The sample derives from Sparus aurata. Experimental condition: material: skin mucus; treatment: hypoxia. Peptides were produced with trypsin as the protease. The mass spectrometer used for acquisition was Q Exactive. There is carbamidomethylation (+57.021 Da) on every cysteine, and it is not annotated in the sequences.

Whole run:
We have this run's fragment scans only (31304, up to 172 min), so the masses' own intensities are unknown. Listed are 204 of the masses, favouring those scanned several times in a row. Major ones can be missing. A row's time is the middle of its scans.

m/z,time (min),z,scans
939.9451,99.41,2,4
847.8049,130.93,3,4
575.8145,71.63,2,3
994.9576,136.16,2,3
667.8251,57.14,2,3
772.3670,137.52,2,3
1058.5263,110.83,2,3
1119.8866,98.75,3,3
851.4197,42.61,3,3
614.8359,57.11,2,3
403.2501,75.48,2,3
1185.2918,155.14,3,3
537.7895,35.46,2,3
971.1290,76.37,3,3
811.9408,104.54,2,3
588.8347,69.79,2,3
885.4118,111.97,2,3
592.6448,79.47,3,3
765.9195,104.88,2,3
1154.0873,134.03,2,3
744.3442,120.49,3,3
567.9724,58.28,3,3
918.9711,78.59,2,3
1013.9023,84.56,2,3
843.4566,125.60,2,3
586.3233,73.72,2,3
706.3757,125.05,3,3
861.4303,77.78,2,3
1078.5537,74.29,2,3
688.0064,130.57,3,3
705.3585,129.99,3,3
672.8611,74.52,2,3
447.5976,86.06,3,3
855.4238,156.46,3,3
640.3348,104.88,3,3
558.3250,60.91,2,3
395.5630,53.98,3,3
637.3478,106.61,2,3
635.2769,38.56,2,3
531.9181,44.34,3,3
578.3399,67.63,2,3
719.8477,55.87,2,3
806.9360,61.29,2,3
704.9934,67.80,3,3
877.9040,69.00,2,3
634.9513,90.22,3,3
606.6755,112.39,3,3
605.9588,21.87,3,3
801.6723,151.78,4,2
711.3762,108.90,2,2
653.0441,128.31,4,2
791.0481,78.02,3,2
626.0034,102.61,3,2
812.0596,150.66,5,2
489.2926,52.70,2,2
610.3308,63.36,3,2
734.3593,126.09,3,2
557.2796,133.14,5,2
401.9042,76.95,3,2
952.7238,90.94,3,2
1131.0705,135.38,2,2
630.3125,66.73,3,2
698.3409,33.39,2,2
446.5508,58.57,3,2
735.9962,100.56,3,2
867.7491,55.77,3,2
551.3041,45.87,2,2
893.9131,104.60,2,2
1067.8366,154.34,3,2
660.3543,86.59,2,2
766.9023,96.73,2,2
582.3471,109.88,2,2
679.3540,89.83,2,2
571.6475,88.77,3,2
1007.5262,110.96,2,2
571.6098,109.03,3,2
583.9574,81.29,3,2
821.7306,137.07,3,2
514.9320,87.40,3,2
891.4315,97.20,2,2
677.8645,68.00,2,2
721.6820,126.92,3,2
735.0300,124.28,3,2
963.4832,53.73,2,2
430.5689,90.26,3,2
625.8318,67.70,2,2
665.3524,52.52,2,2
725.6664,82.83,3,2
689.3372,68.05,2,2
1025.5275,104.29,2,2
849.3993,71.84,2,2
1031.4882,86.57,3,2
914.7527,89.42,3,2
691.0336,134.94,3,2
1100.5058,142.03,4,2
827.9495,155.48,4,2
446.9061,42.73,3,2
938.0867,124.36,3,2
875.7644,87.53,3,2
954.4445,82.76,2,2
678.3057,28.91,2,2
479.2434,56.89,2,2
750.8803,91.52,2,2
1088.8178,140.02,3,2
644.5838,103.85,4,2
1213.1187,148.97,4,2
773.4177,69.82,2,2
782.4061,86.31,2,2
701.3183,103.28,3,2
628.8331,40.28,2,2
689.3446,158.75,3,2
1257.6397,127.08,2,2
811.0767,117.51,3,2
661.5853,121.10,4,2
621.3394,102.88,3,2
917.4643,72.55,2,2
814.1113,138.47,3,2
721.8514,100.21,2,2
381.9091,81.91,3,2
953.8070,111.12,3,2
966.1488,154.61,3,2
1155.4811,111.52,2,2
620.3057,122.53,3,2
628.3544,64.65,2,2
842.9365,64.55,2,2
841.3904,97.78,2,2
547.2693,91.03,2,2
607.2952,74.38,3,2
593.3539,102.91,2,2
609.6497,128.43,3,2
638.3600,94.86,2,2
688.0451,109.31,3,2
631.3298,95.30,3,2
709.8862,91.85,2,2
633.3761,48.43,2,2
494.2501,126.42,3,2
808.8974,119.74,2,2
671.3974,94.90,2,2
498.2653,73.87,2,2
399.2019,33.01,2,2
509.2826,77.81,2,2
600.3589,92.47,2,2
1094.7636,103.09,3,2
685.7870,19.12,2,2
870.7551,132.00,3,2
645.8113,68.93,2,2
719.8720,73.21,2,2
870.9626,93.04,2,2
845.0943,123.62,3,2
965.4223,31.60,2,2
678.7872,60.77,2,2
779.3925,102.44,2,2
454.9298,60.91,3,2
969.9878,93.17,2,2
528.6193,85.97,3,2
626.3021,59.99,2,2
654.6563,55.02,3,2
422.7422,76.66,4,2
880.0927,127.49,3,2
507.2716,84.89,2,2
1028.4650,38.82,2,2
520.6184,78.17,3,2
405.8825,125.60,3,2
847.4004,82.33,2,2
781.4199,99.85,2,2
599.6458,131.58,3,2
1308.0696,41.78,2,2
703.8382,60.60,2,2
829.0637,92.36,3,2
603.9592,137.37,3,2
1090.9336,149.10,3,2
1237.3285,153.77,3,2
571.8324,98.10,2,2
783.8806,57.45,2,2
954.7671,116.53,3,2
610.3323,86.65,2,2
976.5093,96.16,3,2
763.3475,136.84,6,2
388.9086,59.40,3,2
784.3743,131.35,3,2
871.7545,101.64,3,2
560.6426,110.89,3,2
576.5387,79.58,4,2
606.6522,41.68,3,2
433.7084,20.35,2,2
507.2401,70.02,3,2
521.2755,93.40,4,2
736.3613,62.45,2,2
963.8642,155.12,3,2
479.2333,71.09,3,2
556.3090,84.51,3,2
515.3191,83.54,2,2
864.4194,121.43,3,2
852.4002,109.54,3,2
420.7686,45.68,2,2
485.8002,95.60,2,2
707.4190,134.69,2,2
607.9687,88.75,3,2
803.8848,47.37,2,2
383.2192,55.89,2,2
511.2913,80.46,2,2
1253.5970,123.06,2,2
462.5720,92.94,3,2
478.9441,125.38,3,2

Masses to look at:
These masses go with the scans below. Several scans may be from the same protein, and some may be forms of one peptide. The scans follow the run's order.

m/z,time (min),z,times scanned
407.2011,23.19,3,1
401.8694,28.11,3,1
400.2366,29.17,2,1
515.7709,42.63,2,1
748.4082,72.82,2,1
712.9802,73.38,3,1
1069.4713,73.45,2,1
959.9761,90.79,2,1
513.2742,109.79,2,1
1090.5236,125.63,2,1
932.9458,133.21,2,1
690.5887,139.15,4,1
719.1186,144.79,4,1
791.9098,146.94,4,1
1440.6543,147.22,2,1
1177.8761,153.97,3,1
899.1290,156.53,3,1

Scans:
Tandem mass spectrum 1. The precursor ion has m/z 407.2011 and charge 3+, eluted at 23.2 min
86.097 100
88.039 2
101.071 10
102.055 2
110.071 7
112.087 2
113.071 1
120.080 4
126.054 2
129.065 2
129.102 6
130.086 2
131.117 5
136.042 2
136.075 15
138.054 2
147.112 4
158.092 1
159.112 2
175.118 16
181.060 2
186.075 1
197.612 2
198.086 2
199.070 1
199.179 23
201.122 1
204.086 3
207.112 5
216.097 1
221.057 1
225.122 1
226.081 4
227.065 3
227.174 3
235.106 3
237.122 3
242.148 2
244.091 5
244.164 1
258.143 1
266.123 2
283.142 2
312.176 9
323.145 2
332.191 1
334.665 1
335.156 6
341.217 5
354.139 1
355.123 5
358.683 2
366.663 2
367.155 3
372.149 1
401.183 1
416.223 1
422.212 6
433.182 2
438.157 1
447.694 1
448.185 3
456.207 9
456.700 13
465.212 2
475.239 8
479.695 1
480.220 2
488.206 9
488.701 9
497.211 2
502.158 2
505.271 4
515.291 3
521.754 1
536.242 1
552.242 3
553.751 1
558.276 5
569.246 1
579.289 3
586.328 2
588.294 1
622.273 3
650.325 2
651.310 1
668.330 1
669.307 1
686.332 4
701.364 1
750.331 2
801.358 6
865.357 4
Candidates:
1. IIQDQM[+15.9949]YHR, 99%
Protein: Glycogen debranching enzyme (AGL, A0A671UFB2)
Labelled peaks: 175.118 (y1 +R) | 312.176 (y2 +H) | 475.239 (y3 +Y) | 622.273 (y4 +M[+15.9949]) | 750.331 (y5 +Q) | 865.357 (y6 +D) | 433.182 (y6(2+)) | 497.211 (y7(2+) +Q) | 553.751 (y8(2+) +I) | 227.174 (b2 +II) | 158.092 (y1-17) | 558.276 (y4-64) | 686.332 (y5-64) | 367.155 (y5-17(2+)) | 801.358 (y6-64) | 401.183 (y6-64(2+)) | 465.212 (y7-64(2+)) | 488.206 (y7-18(2+)) | 488.701 (y7-17(2+)) | 521.754 (y8-64(2+)) | 199.179 (a2) | 216.097 (internal QD-28) | 242.148 (internal IQ) | 244.091 (internal QD) | 372.149 (internal QDQ) | 86.097 (imm(L/I)) | 88.039 (imm(D)) | 101.071 (imm(Q)) | 110.071 (imm(H)) | 112.087 (imm(R-17)) | 136.075 (imm(Y))

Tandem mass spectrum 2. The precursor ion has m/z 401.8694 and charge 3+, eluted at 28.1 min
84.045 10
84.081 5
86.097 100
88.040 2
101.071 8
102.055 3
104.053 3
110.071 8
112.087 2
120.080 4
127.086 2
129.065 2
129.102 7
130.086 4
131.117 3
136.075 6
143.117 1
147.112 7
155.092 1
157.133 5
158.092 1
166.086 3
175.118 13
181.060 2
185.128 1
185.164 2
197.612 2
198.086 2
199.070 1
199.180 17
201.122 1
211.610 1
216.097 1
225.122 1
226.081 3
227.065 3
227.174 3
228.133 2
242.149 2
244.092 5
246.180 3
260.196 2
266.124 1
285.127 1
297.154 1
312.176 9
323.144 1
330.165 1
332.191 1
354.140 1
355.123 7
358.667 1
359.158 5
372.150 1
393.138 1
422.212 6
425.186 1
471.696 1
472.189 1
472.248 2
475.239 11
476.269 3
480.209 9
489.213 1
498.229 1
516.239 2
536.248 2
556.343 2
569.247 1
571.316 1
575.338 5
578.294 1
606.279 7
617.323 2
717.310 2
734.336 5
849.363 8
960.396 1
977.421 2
Compared with scan 1, this peptide measures about 16.00 Da lighter. The peaks in common include scan 1's b2, y1, y2 and y3. Shifted by that mass, divided by the ion's charge: scan 1's y4 to 606.279, y5 to 734.336, y6 to 849.363, y6(2+) to 425.186, y7(2+) to 489.213.
Candidates:
1. IIQDQMYHR, 99%
Protein: Glycogen debranching enzyme (AGL, A0A671UFB2)
Labelled peaks: 175.118 (y1 +R) | 312.176 (y2 +H) | 475.239 (y3 +Y) | 606.279 (y4 +M) | 734.336 (y5 +Q) | 849.363 (y6 +D) | 425.186 (y6(2+)) | 977.421 (y7 +Q) | 489.213 (y7(2+)) | 227.174 (b2 +II) | 158.092 (y1-17) | 717.310 (y5-17) | 359.158 (y5-17(2+)) | 960.396 (y7-17) | 480.209 (y7-18(2+)) | 199.180 (a2) | 216.097 (internal QD-28) | 242.149 (internal IQ) | 244.092 (internal QD) | 372.150 (internal QDQ) | 84.045 (imm(Q-17)) | 86.097 (imm(L/I)) | 88.040 (imm(D)) | 101.071 (imm(Q)) | 104.053 (imm(M)) | 110.071 (imm(H)) | 112.087 (imm(R-17)) | 136.075 (imm(Y))

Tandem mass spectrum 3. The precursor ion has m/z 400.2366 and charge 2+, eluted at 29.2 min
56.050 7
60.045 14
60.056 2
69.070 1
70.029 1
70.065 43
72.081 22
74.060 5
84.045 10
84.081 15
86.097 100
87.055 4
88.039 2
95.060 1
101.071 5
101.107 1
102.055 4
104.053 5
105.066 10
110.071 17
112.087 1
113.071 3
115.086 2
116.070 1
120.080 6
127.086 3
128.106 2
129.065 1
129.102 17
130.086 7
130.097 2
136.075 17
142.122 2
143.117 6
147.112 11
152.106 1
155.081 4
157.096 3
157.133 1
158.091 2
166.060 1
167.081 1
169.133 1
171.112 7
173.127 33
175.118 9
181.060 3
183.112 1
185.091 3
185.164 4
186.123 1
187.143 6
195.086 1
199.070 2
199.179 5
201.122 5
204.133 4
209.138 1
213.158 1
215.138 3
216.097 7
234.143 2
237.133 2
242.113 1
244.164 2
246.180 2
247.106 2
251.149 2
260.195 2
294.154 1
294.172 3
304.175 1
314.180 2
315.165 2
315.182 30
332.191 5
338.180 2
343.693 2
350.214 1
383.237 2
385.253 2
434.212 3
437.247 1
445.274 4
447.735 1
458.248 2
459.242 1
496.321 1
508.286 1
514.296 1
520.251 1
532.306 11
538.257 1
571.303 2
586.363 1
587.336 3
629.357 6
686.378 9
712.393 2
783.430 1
Candidates:
1. LGPSLQGK, 99%
Protein: Glycogen debranching enzyme (AGL, A0A671UFB2)
Labelled peaks: 147.112 (y1 +K) | 204.133 (y2 +G) | 332.191 (y3 +Q) | 445.274 (y4 +L) | 532.306 (y5 +S) | 629.357 (y6 +P) | 315.182 (y6(2+)) | 686.378 (y7 +G) | 343.693 (y7(2+)) | 171.112 (b2 +LG) | 129.102 (y1-18) | 130.086 (y1-17) | 186.123 (y2-18) | 314.180 (y3-18) | 315.165 (y3-17) | 514.296 (y5-18) | 143.117 (a2) | 127.086 (internal GP-28) | 155.081 (internal GP) | 157.096 (internal PS-28) | 167.081 (internal PS-18) | 173.127 (internal SL-28) | 183.112 (internal SL-18) | 185.091 (internal PS) | 201.122 (internal SL) | 242.113 (internal GPS) | 60.045 (imm(S)) | 70.065 (imm(P)) | 84.045 (imm(Q-17)) | 84.081 (imm(K-17)) | 86.097 (imm(L/I)) | 101.071 (imm(Q)) | 101.107 (imm(K))

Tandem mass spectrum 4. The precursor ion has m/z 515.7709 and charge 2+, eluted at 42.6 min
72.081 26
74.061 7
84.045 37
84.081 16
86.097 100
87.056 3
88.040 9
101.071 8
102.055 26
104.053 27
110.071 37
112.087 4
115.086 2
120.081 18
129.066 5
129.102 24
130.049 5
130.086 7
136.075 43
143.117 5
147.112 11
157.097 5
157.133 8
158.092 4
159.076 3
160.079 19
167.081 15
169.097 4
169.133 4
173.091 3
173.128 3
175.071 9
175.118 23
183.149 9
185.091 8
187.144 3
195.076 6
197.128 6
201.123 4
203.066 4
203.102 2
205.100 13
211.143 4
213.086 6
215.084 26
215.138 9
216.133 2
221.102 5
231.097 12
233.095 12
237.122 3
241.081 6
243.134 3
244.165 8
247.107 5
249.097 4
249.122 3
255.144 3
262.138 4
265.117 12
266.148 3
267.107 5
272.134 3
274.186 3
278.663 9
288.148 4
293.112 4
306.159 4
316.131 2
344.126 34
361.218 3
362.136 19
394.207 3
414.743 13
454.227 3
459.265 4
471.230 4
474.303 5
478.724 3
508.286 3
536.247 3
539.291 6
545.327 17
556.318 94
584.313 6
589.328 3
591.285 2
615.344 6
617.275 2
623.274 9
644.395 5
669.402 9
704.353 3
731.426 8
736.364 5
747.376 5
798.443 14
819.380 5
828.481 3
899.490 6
Candidates:
1. MTEIPAVNR, 99%
Protein: Glutathione S-transferase (GST3, M9P0A9)
Labelled peaks: 175.118 (y1 +R) | 459.265 (y4 +AVN) | 556.318 (y5 +P) | 278.663 (y5(2+)) | 669.402 (y6 +I) | 798.443 (y7 +E) | 899.490 (y8 +T) | 233.095 (b2 +MT) | 362.136 (b3 +E) | 158.092 (y1-17) | 272.134 (y2-17) | 539.291 (y5-17) | 215.084 (b2-18) | 344.126 (b3-18) | 205.100 (a2) | 169.097 (internal PA) | 183.149 (internal IP-28) | 203.102 (internal TE-28) | 211.143 (internal IP) | 213.086 (internal TE-18) | 215.138 (internal EI-28) | 231.097 (internal TE) | 243.134 (internal EI) | 72.081 (imm(V)) | 74.061 (imm(T)) | 84.045 (imm(E-18)) | 86.097 (imm(L/I)) | 87.056 (imm(N)) | 102.055 (imm(E)) | 104.053 (imm(M)) | 112.087 (imm(R-17))

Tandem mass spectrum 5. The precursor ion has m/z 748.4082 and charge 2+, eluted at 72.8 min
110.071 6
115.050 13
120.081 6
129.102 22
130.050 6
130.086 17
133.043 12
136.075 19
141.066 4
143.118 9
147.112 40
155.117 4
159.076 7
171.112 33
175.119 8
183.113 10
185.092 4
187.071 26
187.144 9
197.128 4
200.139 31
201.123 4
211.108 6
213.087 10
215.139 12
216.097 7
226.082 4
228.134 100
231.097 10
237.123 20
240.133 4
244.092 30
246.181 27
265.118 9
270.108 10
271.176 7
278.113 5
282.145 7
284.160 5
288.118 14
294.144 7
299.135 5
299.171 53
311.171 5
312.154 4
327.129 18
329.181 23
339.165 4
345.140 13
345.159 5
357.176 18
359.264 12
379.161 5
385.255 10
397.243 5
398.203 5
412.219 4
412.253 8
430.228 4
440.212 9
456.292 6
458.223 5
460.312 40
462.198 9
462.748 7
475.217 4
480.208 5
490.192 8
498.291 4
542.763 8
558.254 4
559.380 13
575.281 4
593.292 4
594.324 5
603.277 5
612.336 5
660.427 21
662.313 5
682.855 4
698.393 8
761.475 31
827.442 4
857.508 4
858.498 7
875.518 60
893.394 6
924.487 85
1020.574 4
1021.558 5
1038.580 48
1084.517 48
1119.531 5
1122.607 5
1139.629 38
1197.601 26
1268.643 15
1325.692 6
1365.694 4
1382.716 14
Candidates:
1. LGGETYNTTVTLVK, 90%
Protein: Glycogen debranching enzyme (AGL, A0A671UFB2)
Labelled peaks: 147.112 (y1 +K) | 246.181 (y2 +V) | 359.264 (y3 +L) | 460.312 (y4 +T) | 559.380 (y5 +V) | 660.427 (y6 +T) | 761.475 (y7 +T) | 875.518 (y8 +N) | 1038.580 (y9 +Y) | 1139.629 (y10 +T) | 1325.692 (y12 +GE) | 1382.716 (y13 +G) | 171.112 (b2 +LG) | 228.134 (b3 +G) | 357.176 (b4 +E) | 458.223 (b5 +T) | 129.102 (y1-18) | 130.086 (y1-17) | 857.508 (y8-18) | 858.498 (y8-17) | 1020.574 (y9-18) | 1021.558 (y9-17) | 1122.607 (y10-17) | 1365.694 (y13-17) | 682.855 (y13-18(2+)) | 339.165 (b4-18) | 440.212 (b5-18) | 603.277 (b6-18) | 1119.531 (b11-18) | 143.118 (a2) | 200.139 (a3) | 329.181 (a4) | 430.228 (a5) | 115.050 (internal GG) | 159.076 (internal GE-28) | 183.113 (internal TV-18) | 187.071 (internal GE) | 187.144 (internal TL-28) | 197.128 (internal TL-18) | 201.123 (internal TV) | 213.087 (internal ET-18) | 215.139 (internal TL) | 216.097 (internal NT) | 226.082 (internal GGE-18) | 231.097 (internal ET) | 237.123 (internal TY-28) | 244.092 (internal GGE) | 265.118 (internal TY) | 270.108 (internal GET-18) | 278.113 (internal YN) | 288.118 (internal GET) | 345.140 (internal GGET) | 379.161 (internal TYN) | 480.208 (internal TYNT) | 136.075 (imm(Y))

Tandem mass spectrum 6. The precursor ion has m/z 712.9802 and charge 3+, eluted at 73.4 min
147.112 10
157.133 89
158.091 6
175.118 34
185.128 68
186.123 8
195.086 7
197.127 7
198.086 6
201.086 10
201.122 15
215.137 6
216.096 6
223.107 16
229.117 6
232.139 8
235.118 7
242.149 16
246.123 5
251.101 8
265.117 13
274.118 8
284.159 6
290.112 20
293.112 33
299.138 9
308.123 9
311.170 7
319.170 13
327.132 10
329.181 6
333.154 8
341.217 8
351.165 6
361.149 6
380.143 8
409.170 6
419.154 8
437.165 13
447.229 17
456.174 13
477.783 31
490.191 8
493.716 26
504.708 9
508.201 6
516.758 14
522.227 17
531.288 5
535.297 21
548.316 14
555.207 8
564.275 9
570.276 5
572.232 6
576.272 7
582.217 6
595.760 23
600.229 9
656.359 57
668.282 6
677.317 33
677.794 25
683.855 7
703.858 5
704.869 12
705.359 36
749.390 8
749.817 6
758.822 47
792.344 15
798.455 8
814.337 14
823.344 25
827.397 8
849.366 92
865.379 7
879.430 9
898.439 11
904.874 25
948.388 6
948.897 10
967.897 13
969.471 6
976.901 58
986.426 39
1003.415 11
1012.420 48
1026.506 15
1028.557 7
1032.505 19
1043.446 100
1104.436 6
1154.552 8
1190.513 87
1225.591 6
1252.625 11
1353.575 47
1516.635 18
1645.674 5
Candidates:
1. IAGSYEYYFGHGDTEQSGR, 99%
Protein: Glycogen debranching enzyme (AGL, A0A671UFB2)
Labelled peaks: 175.118 (y1 +R) | 232.139 (y2 +G) | 319.170 (y3 +S) | 447.229 (y4 +Q) | 576.272 (y5 +E) | 677.317 (y6 +T) | 792.344 (y7 +D) | 849.366 (y8 +G) | 986.426 (y9 +H) | 493.716 (y9(2+)) | 1043.446 (y10 +G) | 522.227 (y10(2+)) | 1190.513 (y11 +F) | 595.760 (y11(2+)) | 1353.575 (y12 +Y) | 1516.635 (y13 +Y) | 758.822 (y13(2+)) | 1645.674 (y14 +E) | 823.344 (y14(2+)) | 904.874 (y15(2+) +Y) | 948.388 (y16(2+) +S) | 976.901 (y17(2+) +G) | 1012.420 (y18(2+) +A) | 185.128 (b2 +IA) | 242.149 (b3 +G) | 329.181 (b4 +S) | 158.091 (y1-17) | 668.282 (y12-18(2+)) | 749.817 (y13-18(2+)) | 814.337 (y14-18(2+)) | 967.897 (y17-18(2+)) | 1003.415 (y18-18(2+)) | 311.170 (b4-18) | 157.133 (a2) | 195.086 (internal GH) | 198.086 (internal QS-18) | 216.096 (internal QS) | 223.107 (internal SY-28) | 251.101 (internal SY) | 265.117 (internal YE-28) | 290.112 (internal GSY-18) | 293.112 (internal YE) | 299.138 (internal YY-28) | 308.123 (internal GSY) | 327.132 (internal YY) | 380.143 (internal SYE) | 437.165 (internal GSYE) | 456.174 (internal YEY) | 948.897 (y16(2+) isotope)
Likely interfering peptide: DIEDRLHPYLR (2+), giving 229.117 (b2) | 548.316 (y4) | 798.455 (y6) | 879.430 (b7) | 1252.625 (b10)

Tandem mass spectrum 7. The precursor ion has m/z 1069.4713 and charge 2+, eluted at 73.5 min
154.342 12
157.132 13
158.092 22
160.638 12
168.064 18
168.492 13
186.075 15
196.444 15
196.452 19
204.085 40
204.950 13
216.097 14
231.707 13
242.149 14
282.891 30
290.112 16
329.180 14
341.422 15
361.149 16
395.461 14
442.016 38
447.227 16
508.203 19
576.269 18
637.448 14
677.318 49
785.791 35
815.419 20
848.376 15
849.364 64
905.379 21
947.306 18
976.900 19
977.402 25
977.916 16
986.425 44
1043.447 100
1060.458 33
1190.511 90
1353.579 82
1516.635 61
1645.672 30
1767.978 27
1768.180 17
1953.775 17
Candidates:
1. IAGSYEYYFGHGDTEQSGR via the M+1 peak, 99%
Protein: Glycogen debranching enzyme (AGL, A0A671UFB2)
Labelled peaks: 447.227 (y4) | 576.269 (y5 +E) | 677.318 (y6 +T) | 849.364 (y8 +GD) | 986.425 (y9 +H) | 1043.447 (y10 +G) | 1190.511 (y11 +F) | 1353.579 (y12 +Y) | 1516.635 (y13 +Y) | 1645.672 (y14 +E) | 976.900 (y17(2+) +GSY) | 242.149 (b3 +IAG) | 329.180 (b4 +S) | 158.092 (y1-17) | 157.132 (a2) | 1060.458 (precursor-17(2+)) | 216.097 (internal QS) | 977.402 (y17(2+) isotope)

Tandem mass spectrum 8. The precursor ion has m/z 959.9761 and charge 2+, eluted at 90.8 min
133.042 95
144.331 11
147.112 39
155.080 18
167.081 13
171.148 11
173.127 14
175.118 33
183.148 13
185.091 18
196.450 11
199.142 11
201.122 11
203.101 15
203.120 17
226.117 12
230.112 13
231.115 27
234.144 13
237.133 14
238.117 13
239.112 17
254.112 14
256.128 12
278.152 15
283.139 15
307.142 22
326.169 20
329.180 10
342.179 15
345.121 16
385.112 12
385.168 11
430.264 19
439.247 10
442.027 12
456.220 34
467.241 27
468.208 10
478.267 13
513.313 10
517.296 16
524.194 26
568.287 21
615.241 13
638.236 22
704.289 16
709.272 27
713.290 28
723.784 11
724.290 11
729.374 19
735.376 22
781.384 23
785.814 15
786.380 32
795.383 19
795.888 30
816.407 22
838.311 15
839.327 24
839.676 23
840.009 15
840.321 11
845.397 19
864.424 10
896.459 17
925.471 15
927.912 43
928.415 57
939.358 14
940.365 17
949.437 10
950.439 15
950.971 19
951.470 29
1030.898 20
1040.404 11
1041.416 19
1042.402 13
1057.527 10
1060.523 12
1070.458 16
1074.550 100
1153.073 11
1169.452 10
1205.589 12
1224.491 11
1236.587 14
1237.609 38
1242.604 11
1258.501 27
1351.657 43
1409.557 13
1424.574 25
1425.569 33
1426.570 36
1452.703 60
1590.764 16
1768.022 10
Candidates:
1. VMVHTNYPLEGQVFER, 99%
Protein: Glycogen debranching enzyme (AGL, A0A671UFB2)
Labelled peaks: 175.118 (y1 +R) | 735.376 (y6) | 1074.550 (y9 +PLE) | 1237.609 (y10 +Y) | 1351.657 (y11 +N) | 1452.703 (y12 +T) | 795.383 (y13(2+) +H) | 231.115 (b2 +VM) | 467.241 (b4 +VH) | 568.287 (b5 +T) | 845.397 (b7 +NY) | 1057.527 (y9-17) | 786.380 (y13-18(2+)) | 203.120 (a2) | 439.247 (a4) | 950.971 (precursor-18(2+)) | 795.888 (y13(2+) isotope) | 951.470 (precursor-18(2+) isotope)

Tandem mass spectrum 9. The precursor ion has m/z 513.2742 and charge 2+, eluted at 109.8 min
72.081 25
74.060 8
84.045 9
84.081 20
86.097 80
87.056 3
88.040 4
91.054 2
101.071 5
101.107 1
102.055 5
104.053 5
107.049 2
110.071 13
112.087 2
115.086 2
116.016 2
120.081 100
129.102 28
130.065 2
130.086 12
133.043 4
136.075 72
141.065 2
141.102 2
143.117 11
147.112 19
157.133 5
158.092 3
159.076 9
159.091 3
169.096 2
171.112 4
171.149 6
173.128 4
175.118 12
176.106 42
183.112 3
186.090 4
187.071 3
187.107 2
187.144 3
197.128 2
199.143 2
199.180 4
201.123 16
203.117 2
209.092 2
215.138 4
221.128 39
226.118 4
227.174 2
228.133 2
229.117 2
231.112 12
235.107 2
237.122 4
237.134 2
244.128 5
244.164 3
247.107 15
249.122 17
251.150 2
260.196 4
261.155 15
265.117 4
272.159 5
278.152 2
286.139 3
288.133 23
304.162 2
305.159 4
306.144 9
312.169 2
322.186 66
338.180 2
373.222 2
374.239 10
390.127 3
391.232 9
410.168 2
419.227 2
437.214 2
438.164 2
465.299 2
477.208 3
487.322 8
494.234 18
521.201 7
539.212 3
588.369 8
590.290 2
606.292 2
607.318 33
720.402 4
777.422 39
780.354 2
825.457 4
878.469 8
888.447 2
Candidates:
1. FTGILGDFR, 99%
Protein: Glutathione S-transferase (GST3, M9P0A9)
Labelled peaks: 175.118 (y1 +R) | 322.186 (y2 +F) | 437.214 (y3 +D) | 494.234 (y4 +G) | 607.318 (y5 +L) | 304.162 (y5(2+)) | 720.402 (y6 +I) | 777.422 (y7 +G) | 878.469 (y8 +T) | 249.122 (b2 +FT) | 306.144 (b3 +G) | 419.227 (b4 +I) | 158.092 (y1-17) | 305.159 (y2-17) | 477.208 (y4-17) | 590.290 (y5-17) | 231.112 (b2-18) | 288.133 (b3-18) | 221.128 (a2) | 278.152 (a3) | 391.232 (a4) | 141.065 (internal TG-18) | 143.117 (internal GI-28) | 159.076 (internal TG) | 171.112 (internal GI) | 199.180 (internal IL-28) | 227.174 (internal IL) | 272.159 (internal TGI) | 286.139 (internal LGD) | 74.060 (imm(T)) | 86.097 (imm(L/I)) | 88.040 (imm(D)) | 112.087 (imm(R-17)) | 120.081 (imm(F))

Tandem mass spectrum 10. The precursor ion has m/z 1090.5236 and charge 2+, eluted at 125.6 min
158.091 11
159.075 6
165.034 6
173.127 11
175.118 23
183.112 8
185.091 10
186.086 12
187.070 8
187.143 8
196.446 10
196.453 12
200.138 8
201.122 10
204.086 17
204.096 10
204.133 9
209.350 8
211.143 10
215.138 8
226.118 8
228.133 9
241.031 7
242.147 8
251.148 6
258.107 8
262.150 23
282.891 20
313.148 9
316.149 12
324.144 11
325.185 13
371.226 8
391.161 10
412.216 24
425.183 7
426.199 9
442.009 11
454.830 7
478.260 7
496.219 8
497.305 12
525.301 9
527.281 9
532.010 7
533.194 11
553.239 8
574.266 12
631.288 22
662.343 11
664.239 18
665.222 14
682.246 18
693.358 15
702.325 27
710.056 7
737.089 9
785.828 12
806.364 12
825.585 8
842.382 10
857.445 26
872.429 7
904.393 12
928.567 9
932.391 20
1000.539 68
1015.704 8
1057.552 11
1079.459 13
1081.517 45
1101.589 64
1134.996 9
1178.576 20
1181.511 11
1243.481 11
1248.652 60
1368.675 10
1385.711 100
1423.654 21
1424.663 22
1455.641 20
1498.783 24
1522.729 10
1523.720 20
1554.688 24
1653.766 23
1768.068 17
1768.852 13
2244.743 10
Candidates:
1. ESGYNMIHFTPLQTLGESR, 99%
Protein: Glycogen debranching enzyme (AGL, A0A671UFB2)
Labelled peaks: 175.118 (y1 +R) | 262.150 (y2 +S) | 662.343 (y6) | 1000.539 (y9 +PLQ) | 1101.589 (y10 +T) | 1248.652 (y11 +F) | 1385.711 (y12 +H) | 693.358 (y12(2+)) | 1498.783 (y13 +I) | 682.246 (b6) | 932.391 (b8 +IH) | 1079.459 (b9 +F) | 158.091 (y1-17) | 1368.675 (y12-17) | 533.194 (b5-18) | 664.239 (b6-18) | 665.222 (b6-17) | 904.393 (a8) | 1081.517 (precursor-18(2+))

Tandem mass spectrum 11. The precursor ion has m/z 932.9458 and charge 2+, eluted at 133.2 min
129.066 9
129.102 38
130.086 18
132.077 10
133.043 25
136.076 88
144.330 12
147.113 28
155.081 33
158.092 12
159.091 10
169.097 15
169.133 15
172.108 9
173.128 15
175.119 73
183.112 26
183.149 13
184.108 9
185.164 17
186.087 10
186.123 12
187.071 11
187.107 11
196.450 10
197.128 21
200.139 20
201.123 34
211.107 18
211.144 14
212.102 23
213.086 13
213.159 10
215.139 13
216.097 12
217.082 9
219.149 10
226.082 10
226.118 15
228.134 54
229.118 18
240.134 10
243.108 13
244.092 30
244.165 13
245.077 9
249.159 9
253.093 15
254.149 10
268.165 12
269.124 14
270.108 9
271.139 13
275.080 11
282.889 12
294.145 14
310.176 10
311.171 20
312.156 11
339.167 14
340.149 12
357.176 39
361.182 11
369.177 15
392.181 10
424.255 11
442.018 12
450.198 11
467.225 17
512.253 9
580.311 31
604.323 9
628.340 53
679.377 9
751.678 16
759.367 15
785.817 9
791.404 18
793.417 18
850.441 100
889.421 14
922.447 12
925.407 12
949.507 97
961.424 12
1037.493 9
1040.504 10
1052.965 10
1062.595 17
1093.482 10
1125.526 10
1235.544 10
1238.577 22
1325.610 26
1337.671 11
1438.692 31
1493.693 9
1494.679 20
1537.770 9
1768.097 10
Candidates:
1. EEQAANCIVGNVLYER, 99%
Protein: Glycogen debranching enzyme (AGL, A0A671UFB2)
Labelled peaks: 175.119 (y1 +R) | 467.225 (y3 +YE) | 580.311 (y4 +L) | 679.377 (y5 +V) | 793.417 (y6 +N) | 850.441 (y7 +G) | 949.507 (y8 +V) | 1062.595 (y9 +I) | 158.092 (y1-17) | 450.198 (y3-17) | 271.139 (internal QAA) | 133.043 (imm(C(cam))) | 136.076 (imm(Y))

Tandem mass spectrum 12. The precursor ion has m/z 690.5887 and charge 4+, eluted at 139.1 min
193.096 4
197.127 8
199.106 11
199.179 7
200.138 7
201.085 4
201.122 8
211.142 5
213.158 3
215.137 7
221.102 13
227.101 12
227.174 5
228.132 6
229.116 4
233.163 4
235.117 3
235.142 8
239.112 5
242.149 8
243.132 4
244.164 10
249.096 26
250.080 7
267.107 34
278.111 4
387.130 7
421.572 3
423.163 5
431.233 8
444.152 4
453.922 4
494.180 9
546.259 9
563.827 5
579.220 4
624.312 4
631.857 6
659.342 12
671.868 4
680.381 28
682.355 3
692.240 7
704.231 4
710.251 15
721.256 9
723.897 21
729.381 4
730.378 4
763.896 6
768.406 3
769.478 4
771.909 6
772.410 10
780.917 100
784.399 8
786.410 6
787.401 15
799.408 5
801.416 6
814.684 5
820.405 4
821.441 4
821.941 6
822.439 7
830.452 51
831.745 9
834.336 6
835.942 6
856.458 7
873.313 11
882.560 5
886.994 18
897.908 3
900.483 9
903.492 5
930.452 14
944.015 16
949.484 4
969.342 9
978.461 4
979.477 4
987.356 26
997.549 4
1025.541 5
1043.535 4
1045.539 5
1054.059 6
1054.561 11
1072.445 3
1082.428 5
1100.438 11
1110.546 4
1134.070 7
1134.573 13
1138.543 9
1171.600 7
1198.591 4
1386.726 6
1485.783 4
Candidates:
1. EHPECGYNLVNSPHLRPAWVLDR, 90%
Protein: Glycogen debranching enzyme (AGL, A0A671UFB2)
Labelled peaks: 856.458 (y7) | 631.857 (y10(2+) +HLR) | 421.572 (y10(3+)) | 680.381 (y11(2+) +P) | 453.922 (y11(3+)) | 723.897 (y12(2+) +S) | 780.917 (y13(2+) +N) | 830.452 (y14(2+) +V) | 886.994 (y15(2+) +L) | 944.015 (y16(2+) +N) | 1025.541 (y17(2+) +Y) | 1054.059 (y18(2+) +G) | 1134.070 (y19(2+) +C) | 1198.591 (y20(2+) +E) | 831.745 (y21(3+) +P) | 267.107 (b2 +EH) | 710.251 (b6) | 873.313 (b7 +Y) | 987.356 (b8 +N) | 494.180 (b8(2+)) | 1100.438 (b9 +L) | 671.868 (y11-17(2+)) | 771.909 (y13-18(2+)) | 772.410 (y13-17(2+)) | 821.441 (y14-18(2+)) | 821.941 (y14-17(2+)) | 1045.539 (y18-17(2+)) | 249.096 (b2-18) | 692.240 (b6-18) | 969.342 (b8-18) | 1082.428 (b9-18) | 239.112 (a2) | 1072.445 (a9) | 199.106 (internal PE-28) | 200.138 (internal NL-28) | 201.122 (internal LD-28) | 213.158 (internal LV) | 227.101 (internal PE) | 228.132 (internal NL) | 229.116 (internal LD) | 235.117 (internal HP) | 278.111 (internal YN) | 387.130 (internal PEC) | 444.152 (internal PECG) | 682.355 (internal PAWVLD) | 721.256 (internal PECGYN) | 822.439 (y14-17(2+) isotope) | 1054.561 (y18(2+) isotope) | 1134.573 (y19(2+) isotope)

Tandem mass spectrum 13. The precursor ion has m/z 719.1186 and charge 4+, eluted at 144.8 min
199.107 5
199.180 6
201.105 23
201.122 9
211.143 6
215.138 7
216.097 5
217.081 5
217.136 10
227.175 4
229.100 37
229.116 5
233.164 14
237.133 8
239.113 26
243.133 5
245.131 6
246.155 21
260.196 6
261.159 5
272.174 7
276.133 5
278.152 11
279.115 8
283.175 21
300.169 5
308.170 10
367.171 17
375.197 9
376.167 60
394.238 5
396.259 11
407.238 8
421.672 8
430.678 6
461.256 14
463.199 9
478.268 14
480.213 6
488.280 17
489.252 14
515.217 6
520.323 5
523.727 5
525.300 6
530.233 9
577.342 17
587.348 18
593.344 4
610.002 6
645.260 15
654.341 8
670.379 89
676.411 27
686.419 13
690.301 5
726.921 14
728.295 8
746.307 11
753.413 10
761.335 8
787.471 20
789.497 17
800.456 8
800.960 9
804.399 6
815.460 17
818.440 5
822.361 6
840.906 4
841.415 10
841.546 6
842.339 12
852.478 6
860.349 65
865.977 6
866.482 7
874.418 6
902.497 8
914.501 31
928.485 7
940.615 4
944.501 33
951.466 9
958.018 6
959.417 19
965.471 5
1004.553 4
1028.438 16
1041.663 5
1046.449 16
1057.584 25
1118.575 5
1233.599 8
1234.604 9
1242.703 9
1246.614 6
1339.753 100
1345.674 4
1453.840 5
Candidates:
1. THQYDTNVSPMFIPGKIEEVVLEAR, 99%
Protein: Glycogen debranching enzyme (AGL, A0A671UFB2)
Labelled peaks: 246.155 (y2 +AR) | 375.197 (y3 +E) | 488.280 (y4 +L) | 587.348 (y5 +V) | 686.419 (y6 +V) | 815.460 (y7 +E) | 944.501 (y8 +E) | 1057.584 (y9 +I) | 593.344 (y10(2+) +K) | 1242.703 (y11 +G) | 1339.753 (y12 +P) | 670.379 (y12(2+)) | 726.921 (y13(2+) +I) | 800.456 (y14(2+) +F) | 865.977 (y15(2+) +M) | 914.501 (y16(2+) +P) | 610.002 (y16(3+)) | 958.018 (y17(2+) +S) | 239.113 (b2 +TH) | 367.171 (b3 +Q) | 530.233 (b4 +Y) | 645.260 (b5 +D) | 746.307 (b6 +T) | 860.349 (b7 +N) | 430.678 (b7(2+)) | 959.417 (b8 +V) | 480.213 (b8(2+)) | 1046.449 (b9 +S) | 523.727 (b9(2+)) | 965.471 (b17(2+)) | 728.295 (b6-18) | 842.339 (b7-18) | 421.672 (b7-18(2+)) | 1028.438 (b9-18) | 515.217 (b9-17(2+)) | 201.105 (internal PM-28) | 201.122 (internal EV-28) | 211.143 (internal IP) | 215.138 (internal IE-28) | 216.097 (internal TN) | 217.081 (internal DT) | 229.100 (internal PM) | 229.116 (internal EV) | 233.164 (internal FI-28) | 243.133 (internal IE) | 261.159 (internal FI) | 279.115 (internal MF) | 283.175 (internal PGK) | 376.167 (internal PMF) | 396.259 (internal IPGK) | 463.199 (internal SPMF) | 489.252 (internal PMFI) | 525.300 (internal PGKIE) | 654.341 (internal PGKIEE) | 800.960 (y14(2+) isotope) | 866.482 (y15(2+) isotope)

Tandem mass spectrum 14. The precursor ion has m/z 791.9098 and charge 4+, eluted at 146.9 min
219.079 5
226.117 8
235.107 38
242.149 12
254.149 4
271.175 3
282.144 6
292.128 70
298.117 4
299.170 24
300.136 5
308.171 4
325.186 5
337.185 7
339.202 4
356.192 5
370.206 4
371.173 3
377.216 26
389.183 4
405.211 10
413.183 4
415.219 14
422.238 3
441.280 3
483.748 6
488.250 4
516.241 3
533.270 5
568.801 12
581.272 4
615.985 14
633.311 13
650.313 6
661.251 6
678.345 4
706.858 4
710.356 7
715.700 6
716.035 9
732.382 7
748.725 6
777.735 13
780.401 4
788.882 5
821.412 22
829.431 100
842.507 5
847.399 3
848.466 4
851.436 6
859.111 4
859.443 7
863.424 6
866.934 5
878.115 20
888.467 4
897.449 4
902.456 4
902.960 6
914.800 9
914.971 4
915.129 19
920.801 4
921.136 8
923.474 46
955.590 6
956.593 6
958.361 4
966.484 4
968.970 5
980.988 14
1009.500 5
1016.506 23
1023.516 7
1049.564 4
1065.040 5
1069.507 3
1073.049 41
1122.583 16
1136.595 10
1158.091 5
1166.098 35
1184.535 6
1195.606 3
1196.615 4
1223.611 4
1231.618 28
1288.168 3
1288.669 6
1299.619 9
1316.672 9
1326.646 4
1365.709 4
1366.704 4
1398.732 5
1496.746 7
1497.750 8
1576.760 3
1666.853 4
Candidates:
1. YAGLQGLMSVLADIRPNNDLGHPVCANLR, 99%
Protein: Glycogen debranching enzyme (AGL, A0A671UFB2)
Labelled peaks: 633.311 (y5) | 732.382 (y6 +V) | 829.431 (y7 +P) | 415.219 (y7(2+)) | 966.484 (y8 +H) | 483.748 (y8(2+)) | 1023.516 (y9 +G) | 1136.595 (y10 +L) | 568.801 (y10(2+)) | 1576.760 (y14) | 788.882 (y14(2+)) | 866.934 (y15(2+) +R) | 923.474 (y16(2+) +I) | 615.985 (y16(3+)) | 980.988 (y17(2+) +D) | 1016.506 (y18(2+) +A) | 1073.049 (y19(2+) +L) | 715.700 (y19(3+)) | 1122.583 (y20(2+) +V) | 748.725 (y20(3+)) | 1166.098 (y21(2+) +S) | 777.735 (y21(3+)) | 1231.618 (y22(2+) +M) | 821.412 (y22(3+)) | 1288.168 (y23(2+) +L) | 859.111 (y23(3+)) | 1316.672 (y24(2+) +G) | 878.115 (y24(3+)) | 920.801 (y25(3+) +Q) | 235.107 (b2 +YA) | 292.128 (b3 +G) | 405.211 (b4 +L) | 533.270 (b5 +Q) | 271.175 (y2-17) | 516.241 (b5-17) | 377.216 (a4) | 219.079 (internal MS) | 242.149 (internal LQ) | 299.170 (internal GLQ) | 308.171 (internal LGH) | 356.192 (internal GLQG) | 370.206 (internal AGLQ) | 389.183 (internal GLMS) | 716.035 (y19(3+) isotope) | 859.443 (y23(3+) isotope) | 921.136 (y25(3+) isotope) | 1288.669 (y23(2+) isotope)

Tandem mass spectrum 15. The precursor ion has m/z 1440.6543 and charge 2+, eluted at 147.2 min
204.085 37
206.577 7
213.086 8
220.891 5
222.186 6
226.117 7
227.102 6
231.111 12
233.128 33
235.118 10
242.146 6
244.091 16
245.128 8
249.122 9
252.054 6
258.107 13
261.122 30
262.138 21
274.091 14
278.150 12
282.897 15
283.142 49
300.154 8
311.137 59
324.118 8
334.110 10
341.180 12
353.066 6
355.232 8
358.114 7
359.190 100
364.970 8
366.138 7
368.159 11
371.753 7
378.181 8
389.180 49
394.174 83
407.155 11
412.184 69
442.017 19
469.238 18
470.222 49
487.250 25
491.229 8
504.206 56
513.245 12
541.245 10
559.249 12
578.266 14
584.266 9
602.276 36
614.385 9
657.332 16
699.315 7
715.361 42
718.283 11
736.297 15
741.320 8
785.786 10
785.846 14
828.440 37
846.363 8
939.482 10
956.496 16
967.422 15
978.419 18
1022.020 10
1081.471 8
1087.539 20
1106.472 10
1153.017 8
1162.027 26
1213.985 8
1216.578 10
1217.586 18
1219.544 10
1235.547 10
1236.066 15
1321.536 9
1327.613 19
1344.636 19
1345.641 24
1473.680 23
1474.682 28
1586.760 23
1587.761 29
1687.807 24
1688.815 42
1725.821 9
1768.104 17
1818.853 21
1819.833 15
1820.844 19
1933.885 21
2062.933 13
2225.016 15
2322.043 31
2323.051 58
Candidates:
1. YFTFPYQDMTLEQEMQLLDQPDK, 99%
Protein: Glycogen debranching enzyme (AGL, A0A671UFB2)
Labelled peaks: 262.138 (y2 +DK) | 359.190 (y3 +P) | 487.250 (y4 +Q) | 602.276 (y5 +D) | 715.361 (y6 +L) | 828.440 (y7 +L) | 956.496 (y8 +Q) | 1087.539 (y9 +M) | 1216.578 (y10 +E) | 1344.636 (y11 +Q) | 1473.680 (y12 +E) | 1586.760 (y13 +L) | 1687.807 (y14 +T) | 1818.853 (y15 +M) | 1933.885 (y16 +D) | 2225.016 (y18 +YQ) | 2322.043 (y19 +P) | 311.137 (b2 +YF) | 412.184 (b3 +T) | 559.249 (b4 +F) | 341.180 (y3-18) | 469.238 (y4-18) | 470.222 (y4-17) | 584.266 (y5-18) | 939.482 (y8-17) | 1327.613 (y11-17) | 1153.017 (y19-17(2+)) | 394.174 (b3-18) | 541.245 (b4-18) | 283.142 (a2) | 213.086 (internal PD) | 226.117 (internal QP) | 231.111 (internal FT-18) | 233.128 (internal PY-28) | 242.146 (internal QL) | 244.091 (internal QD) | 245.128 (internal FP) | 249.122 (internal FT) | 258.107 (internal EQ) | 261.122 (internal PY) | 355.232 (internal QLL) | 389.180 (internal PYQ) | 407.155 (internal YQD) | 504.206 (internal PYQD) | 736.297 (internal PYQDMT) | 1345.641 (y11 isotope) | 1474.682 (y12 isotope) | 1587.761 (y13 isotope) | 1688.815 (y14 isotope) | 2323.051 (y19 isotope)

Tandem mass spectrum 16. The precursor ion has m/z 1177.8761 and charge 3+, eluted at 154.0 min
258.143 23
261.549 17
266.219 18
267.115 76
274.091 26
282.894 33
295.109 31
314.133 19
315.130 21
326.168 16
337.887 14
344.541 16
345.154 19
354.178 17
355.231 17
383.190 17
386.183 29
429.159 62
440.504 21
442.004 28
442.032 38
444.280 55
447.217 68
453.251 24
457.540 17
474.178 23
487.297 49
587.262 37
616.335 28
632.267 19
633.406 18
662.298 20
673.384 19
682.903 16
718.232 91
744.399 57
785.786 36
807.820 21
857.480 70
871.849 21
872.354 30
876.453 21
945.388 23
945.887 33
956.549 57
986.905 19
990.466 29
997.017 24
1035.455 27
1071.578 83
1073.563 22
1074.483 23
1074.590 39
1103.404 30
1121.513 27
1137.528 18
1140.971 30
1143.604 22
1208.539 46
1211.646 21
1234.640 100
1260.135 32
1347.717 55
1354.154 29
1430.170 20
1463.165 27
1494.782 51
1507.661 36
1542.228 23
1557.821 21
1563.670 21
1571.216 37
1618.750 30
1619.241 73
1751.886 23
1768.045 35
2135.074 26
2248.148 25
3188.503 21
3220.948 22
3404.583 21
Candidates:
1. MYPTDDCEPCKPGEVEQFLYDVIQEALQR via the M+1 peak, 90%
Protein: Glycogen debranching enzyme (AGL, A0A671UFB2)
Labelled peaks: 487.297 (y4) | 616.335 (y5 +E) | 744.399 (y6 +Q) | 857.480 (y7 +I) | 956.549 (y8 +V) | 1071.578 (y9 +D) | 1234.640 (y10 +Y) | 1347.717 (y11 +L) | 1494.782 (y12 +F) | 1751.886 (y14 +EQ) | 876.453 (y14(2+)) | 1260.135 (y21(2+)) | 1618.750 (y27(2+)) | 295.109 (b2 +MY) | 267.115 (a2) | 314.133 (internal PTD) | 383.190 (internal PGEV) | 386.183 (internal PCK) | 429.159 (internal PTDD) | 718.232 (internal PTDDCE) | 1619.241 (y27(2+) isotope)

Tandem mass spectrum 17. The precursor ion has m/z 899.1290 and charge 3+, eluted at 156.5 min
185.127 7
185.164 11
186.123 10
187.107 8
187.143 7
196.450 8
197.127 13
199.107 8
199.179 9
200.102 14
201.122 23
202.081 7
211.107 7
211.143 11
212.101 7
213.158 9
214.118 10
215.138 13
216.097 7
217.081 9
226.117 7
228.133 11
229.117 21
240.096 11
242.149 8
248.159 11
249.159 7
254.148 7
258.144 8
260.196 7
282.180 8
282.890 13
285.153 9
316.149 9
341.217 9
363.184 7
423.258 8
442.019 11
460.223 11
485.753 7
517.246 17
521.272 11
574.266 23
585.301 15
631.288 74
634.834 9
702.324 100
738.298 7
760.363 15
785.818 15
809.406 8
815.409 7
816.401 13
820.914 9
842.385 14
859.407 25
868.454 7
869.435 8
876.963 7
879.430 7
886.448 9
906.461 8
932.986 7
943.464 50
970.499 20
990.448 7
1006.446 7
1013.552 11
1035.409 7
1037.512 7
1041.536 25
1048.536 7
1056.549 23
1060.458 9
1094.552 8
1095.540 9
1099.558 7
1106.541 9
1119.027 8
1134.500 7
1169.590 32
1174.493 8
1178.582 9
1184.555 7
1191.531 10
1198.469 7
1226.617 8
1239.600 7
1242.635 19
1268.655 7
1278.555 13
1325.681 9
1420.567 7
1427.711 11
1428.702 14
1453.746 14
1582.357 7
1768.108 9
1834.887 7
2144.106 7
Candidates:
1. LTMREEPLAQVGQWLGAMFNYLK, 99%
Protein: Glycogen debranching enzyme (AGL, A0A671UFB2)
Labelled peaks: 260.196 (y2 +LK) | 423.258 (y3 +Y) | 815.409 (y6 +MFN) | 886.448 (y7 +A) | 943.464 (y8 +G) | 1056.549 (y9 +L) | 1242.635 (y10 +W) | 1427.711 (y12 +GQ) | 215.138 (b2 +LT) | 760.363 (b6) | 970.499 (b8 +PL) | 485.753 (b8(2+)) | 1041.536 (b9 +A) | 521.272 (b9(2+)) | 1169.590 (b10 +Q) | 585.301 (b10(2+)) | 1268.655 (b11 +V) | 634.834 (b11(2+)) | 1325.681 (b12 +G) | 1453.746 (b13 +Q) | 876.963 (b15(2+) +WL) | 197.127 (b2-18) | 187.143 (a2) | 242.149 (internal LGA) | 282.180 (internal PLA) | 285.153 (internal QVG) | 1428.702 (y12 isotope)

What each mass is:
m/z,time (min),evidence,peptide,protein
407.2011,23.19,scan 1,IIQDQM[+15.9949]YHR,AGL
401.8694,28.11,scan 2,IIQDQMYHR,AGL
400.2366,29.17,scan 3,LGPSLQGK,AGL
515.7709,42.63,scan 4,MTEIPAVNR,GST3
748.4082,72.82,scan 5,LGGETYNTTVTLVK,AGL
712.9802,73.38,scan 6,IAGSYEYYFGHGDTEQSGR,AGL
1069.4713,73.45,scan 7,IAGSYEYYFGHGDTEQSGR via the M+1 peak,AGL
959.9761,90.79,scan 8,VMVHTNYPLEGQVFER,AGL
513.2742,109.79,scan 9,FTGILGDFR,GST3
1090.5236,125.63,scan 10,ESGYNMIHFTPLQTLGESR,AGL
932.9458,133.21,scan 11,EEQAANCIVGNVLYER,AGL
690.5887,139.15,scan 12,EHPECGYNLVNSPHLRPAWVLDR,AGL
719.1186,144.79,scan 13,THQYDTNVSPMFIPGKIEEVVLEAR,AGL
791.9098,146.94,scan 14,YAGLQGLMSVLADIRPNNDLGHPVCANLR,AGL
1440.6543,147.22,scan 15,YFTFPYQDMTLEQEMQLLDQPDK,AGL
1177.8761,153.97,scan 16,MYPTDDCEPCKPGEVEQFLYDVIQEALQR via the M+1 peak,AGL
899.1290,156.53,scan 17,LTMREEPLAQVGQWLGAMFNYLK,AGL

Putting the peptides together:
- Scans 1, 2, 3, 5, 6, 7, 8, 10, 11, 12, 13, 14, 15, 16 and 17: 13 peptides of Glycogen debranching enzyme (AGL, A0A671UFB2). These scans cover residues 43-50, 52-67, 95-113, 161-179, 239-261, 345-353, 403-418, 439-461, 766-790, 943-971, 984-1006, 1192-1220 and 1479-1492 of its 1542 residues.
- Scans 4 and 9: 2 peptides of Glutathione S-transferase (GST3, M9P0A9). These scans cover residues 167-175 and 184-192 of its 222 residues.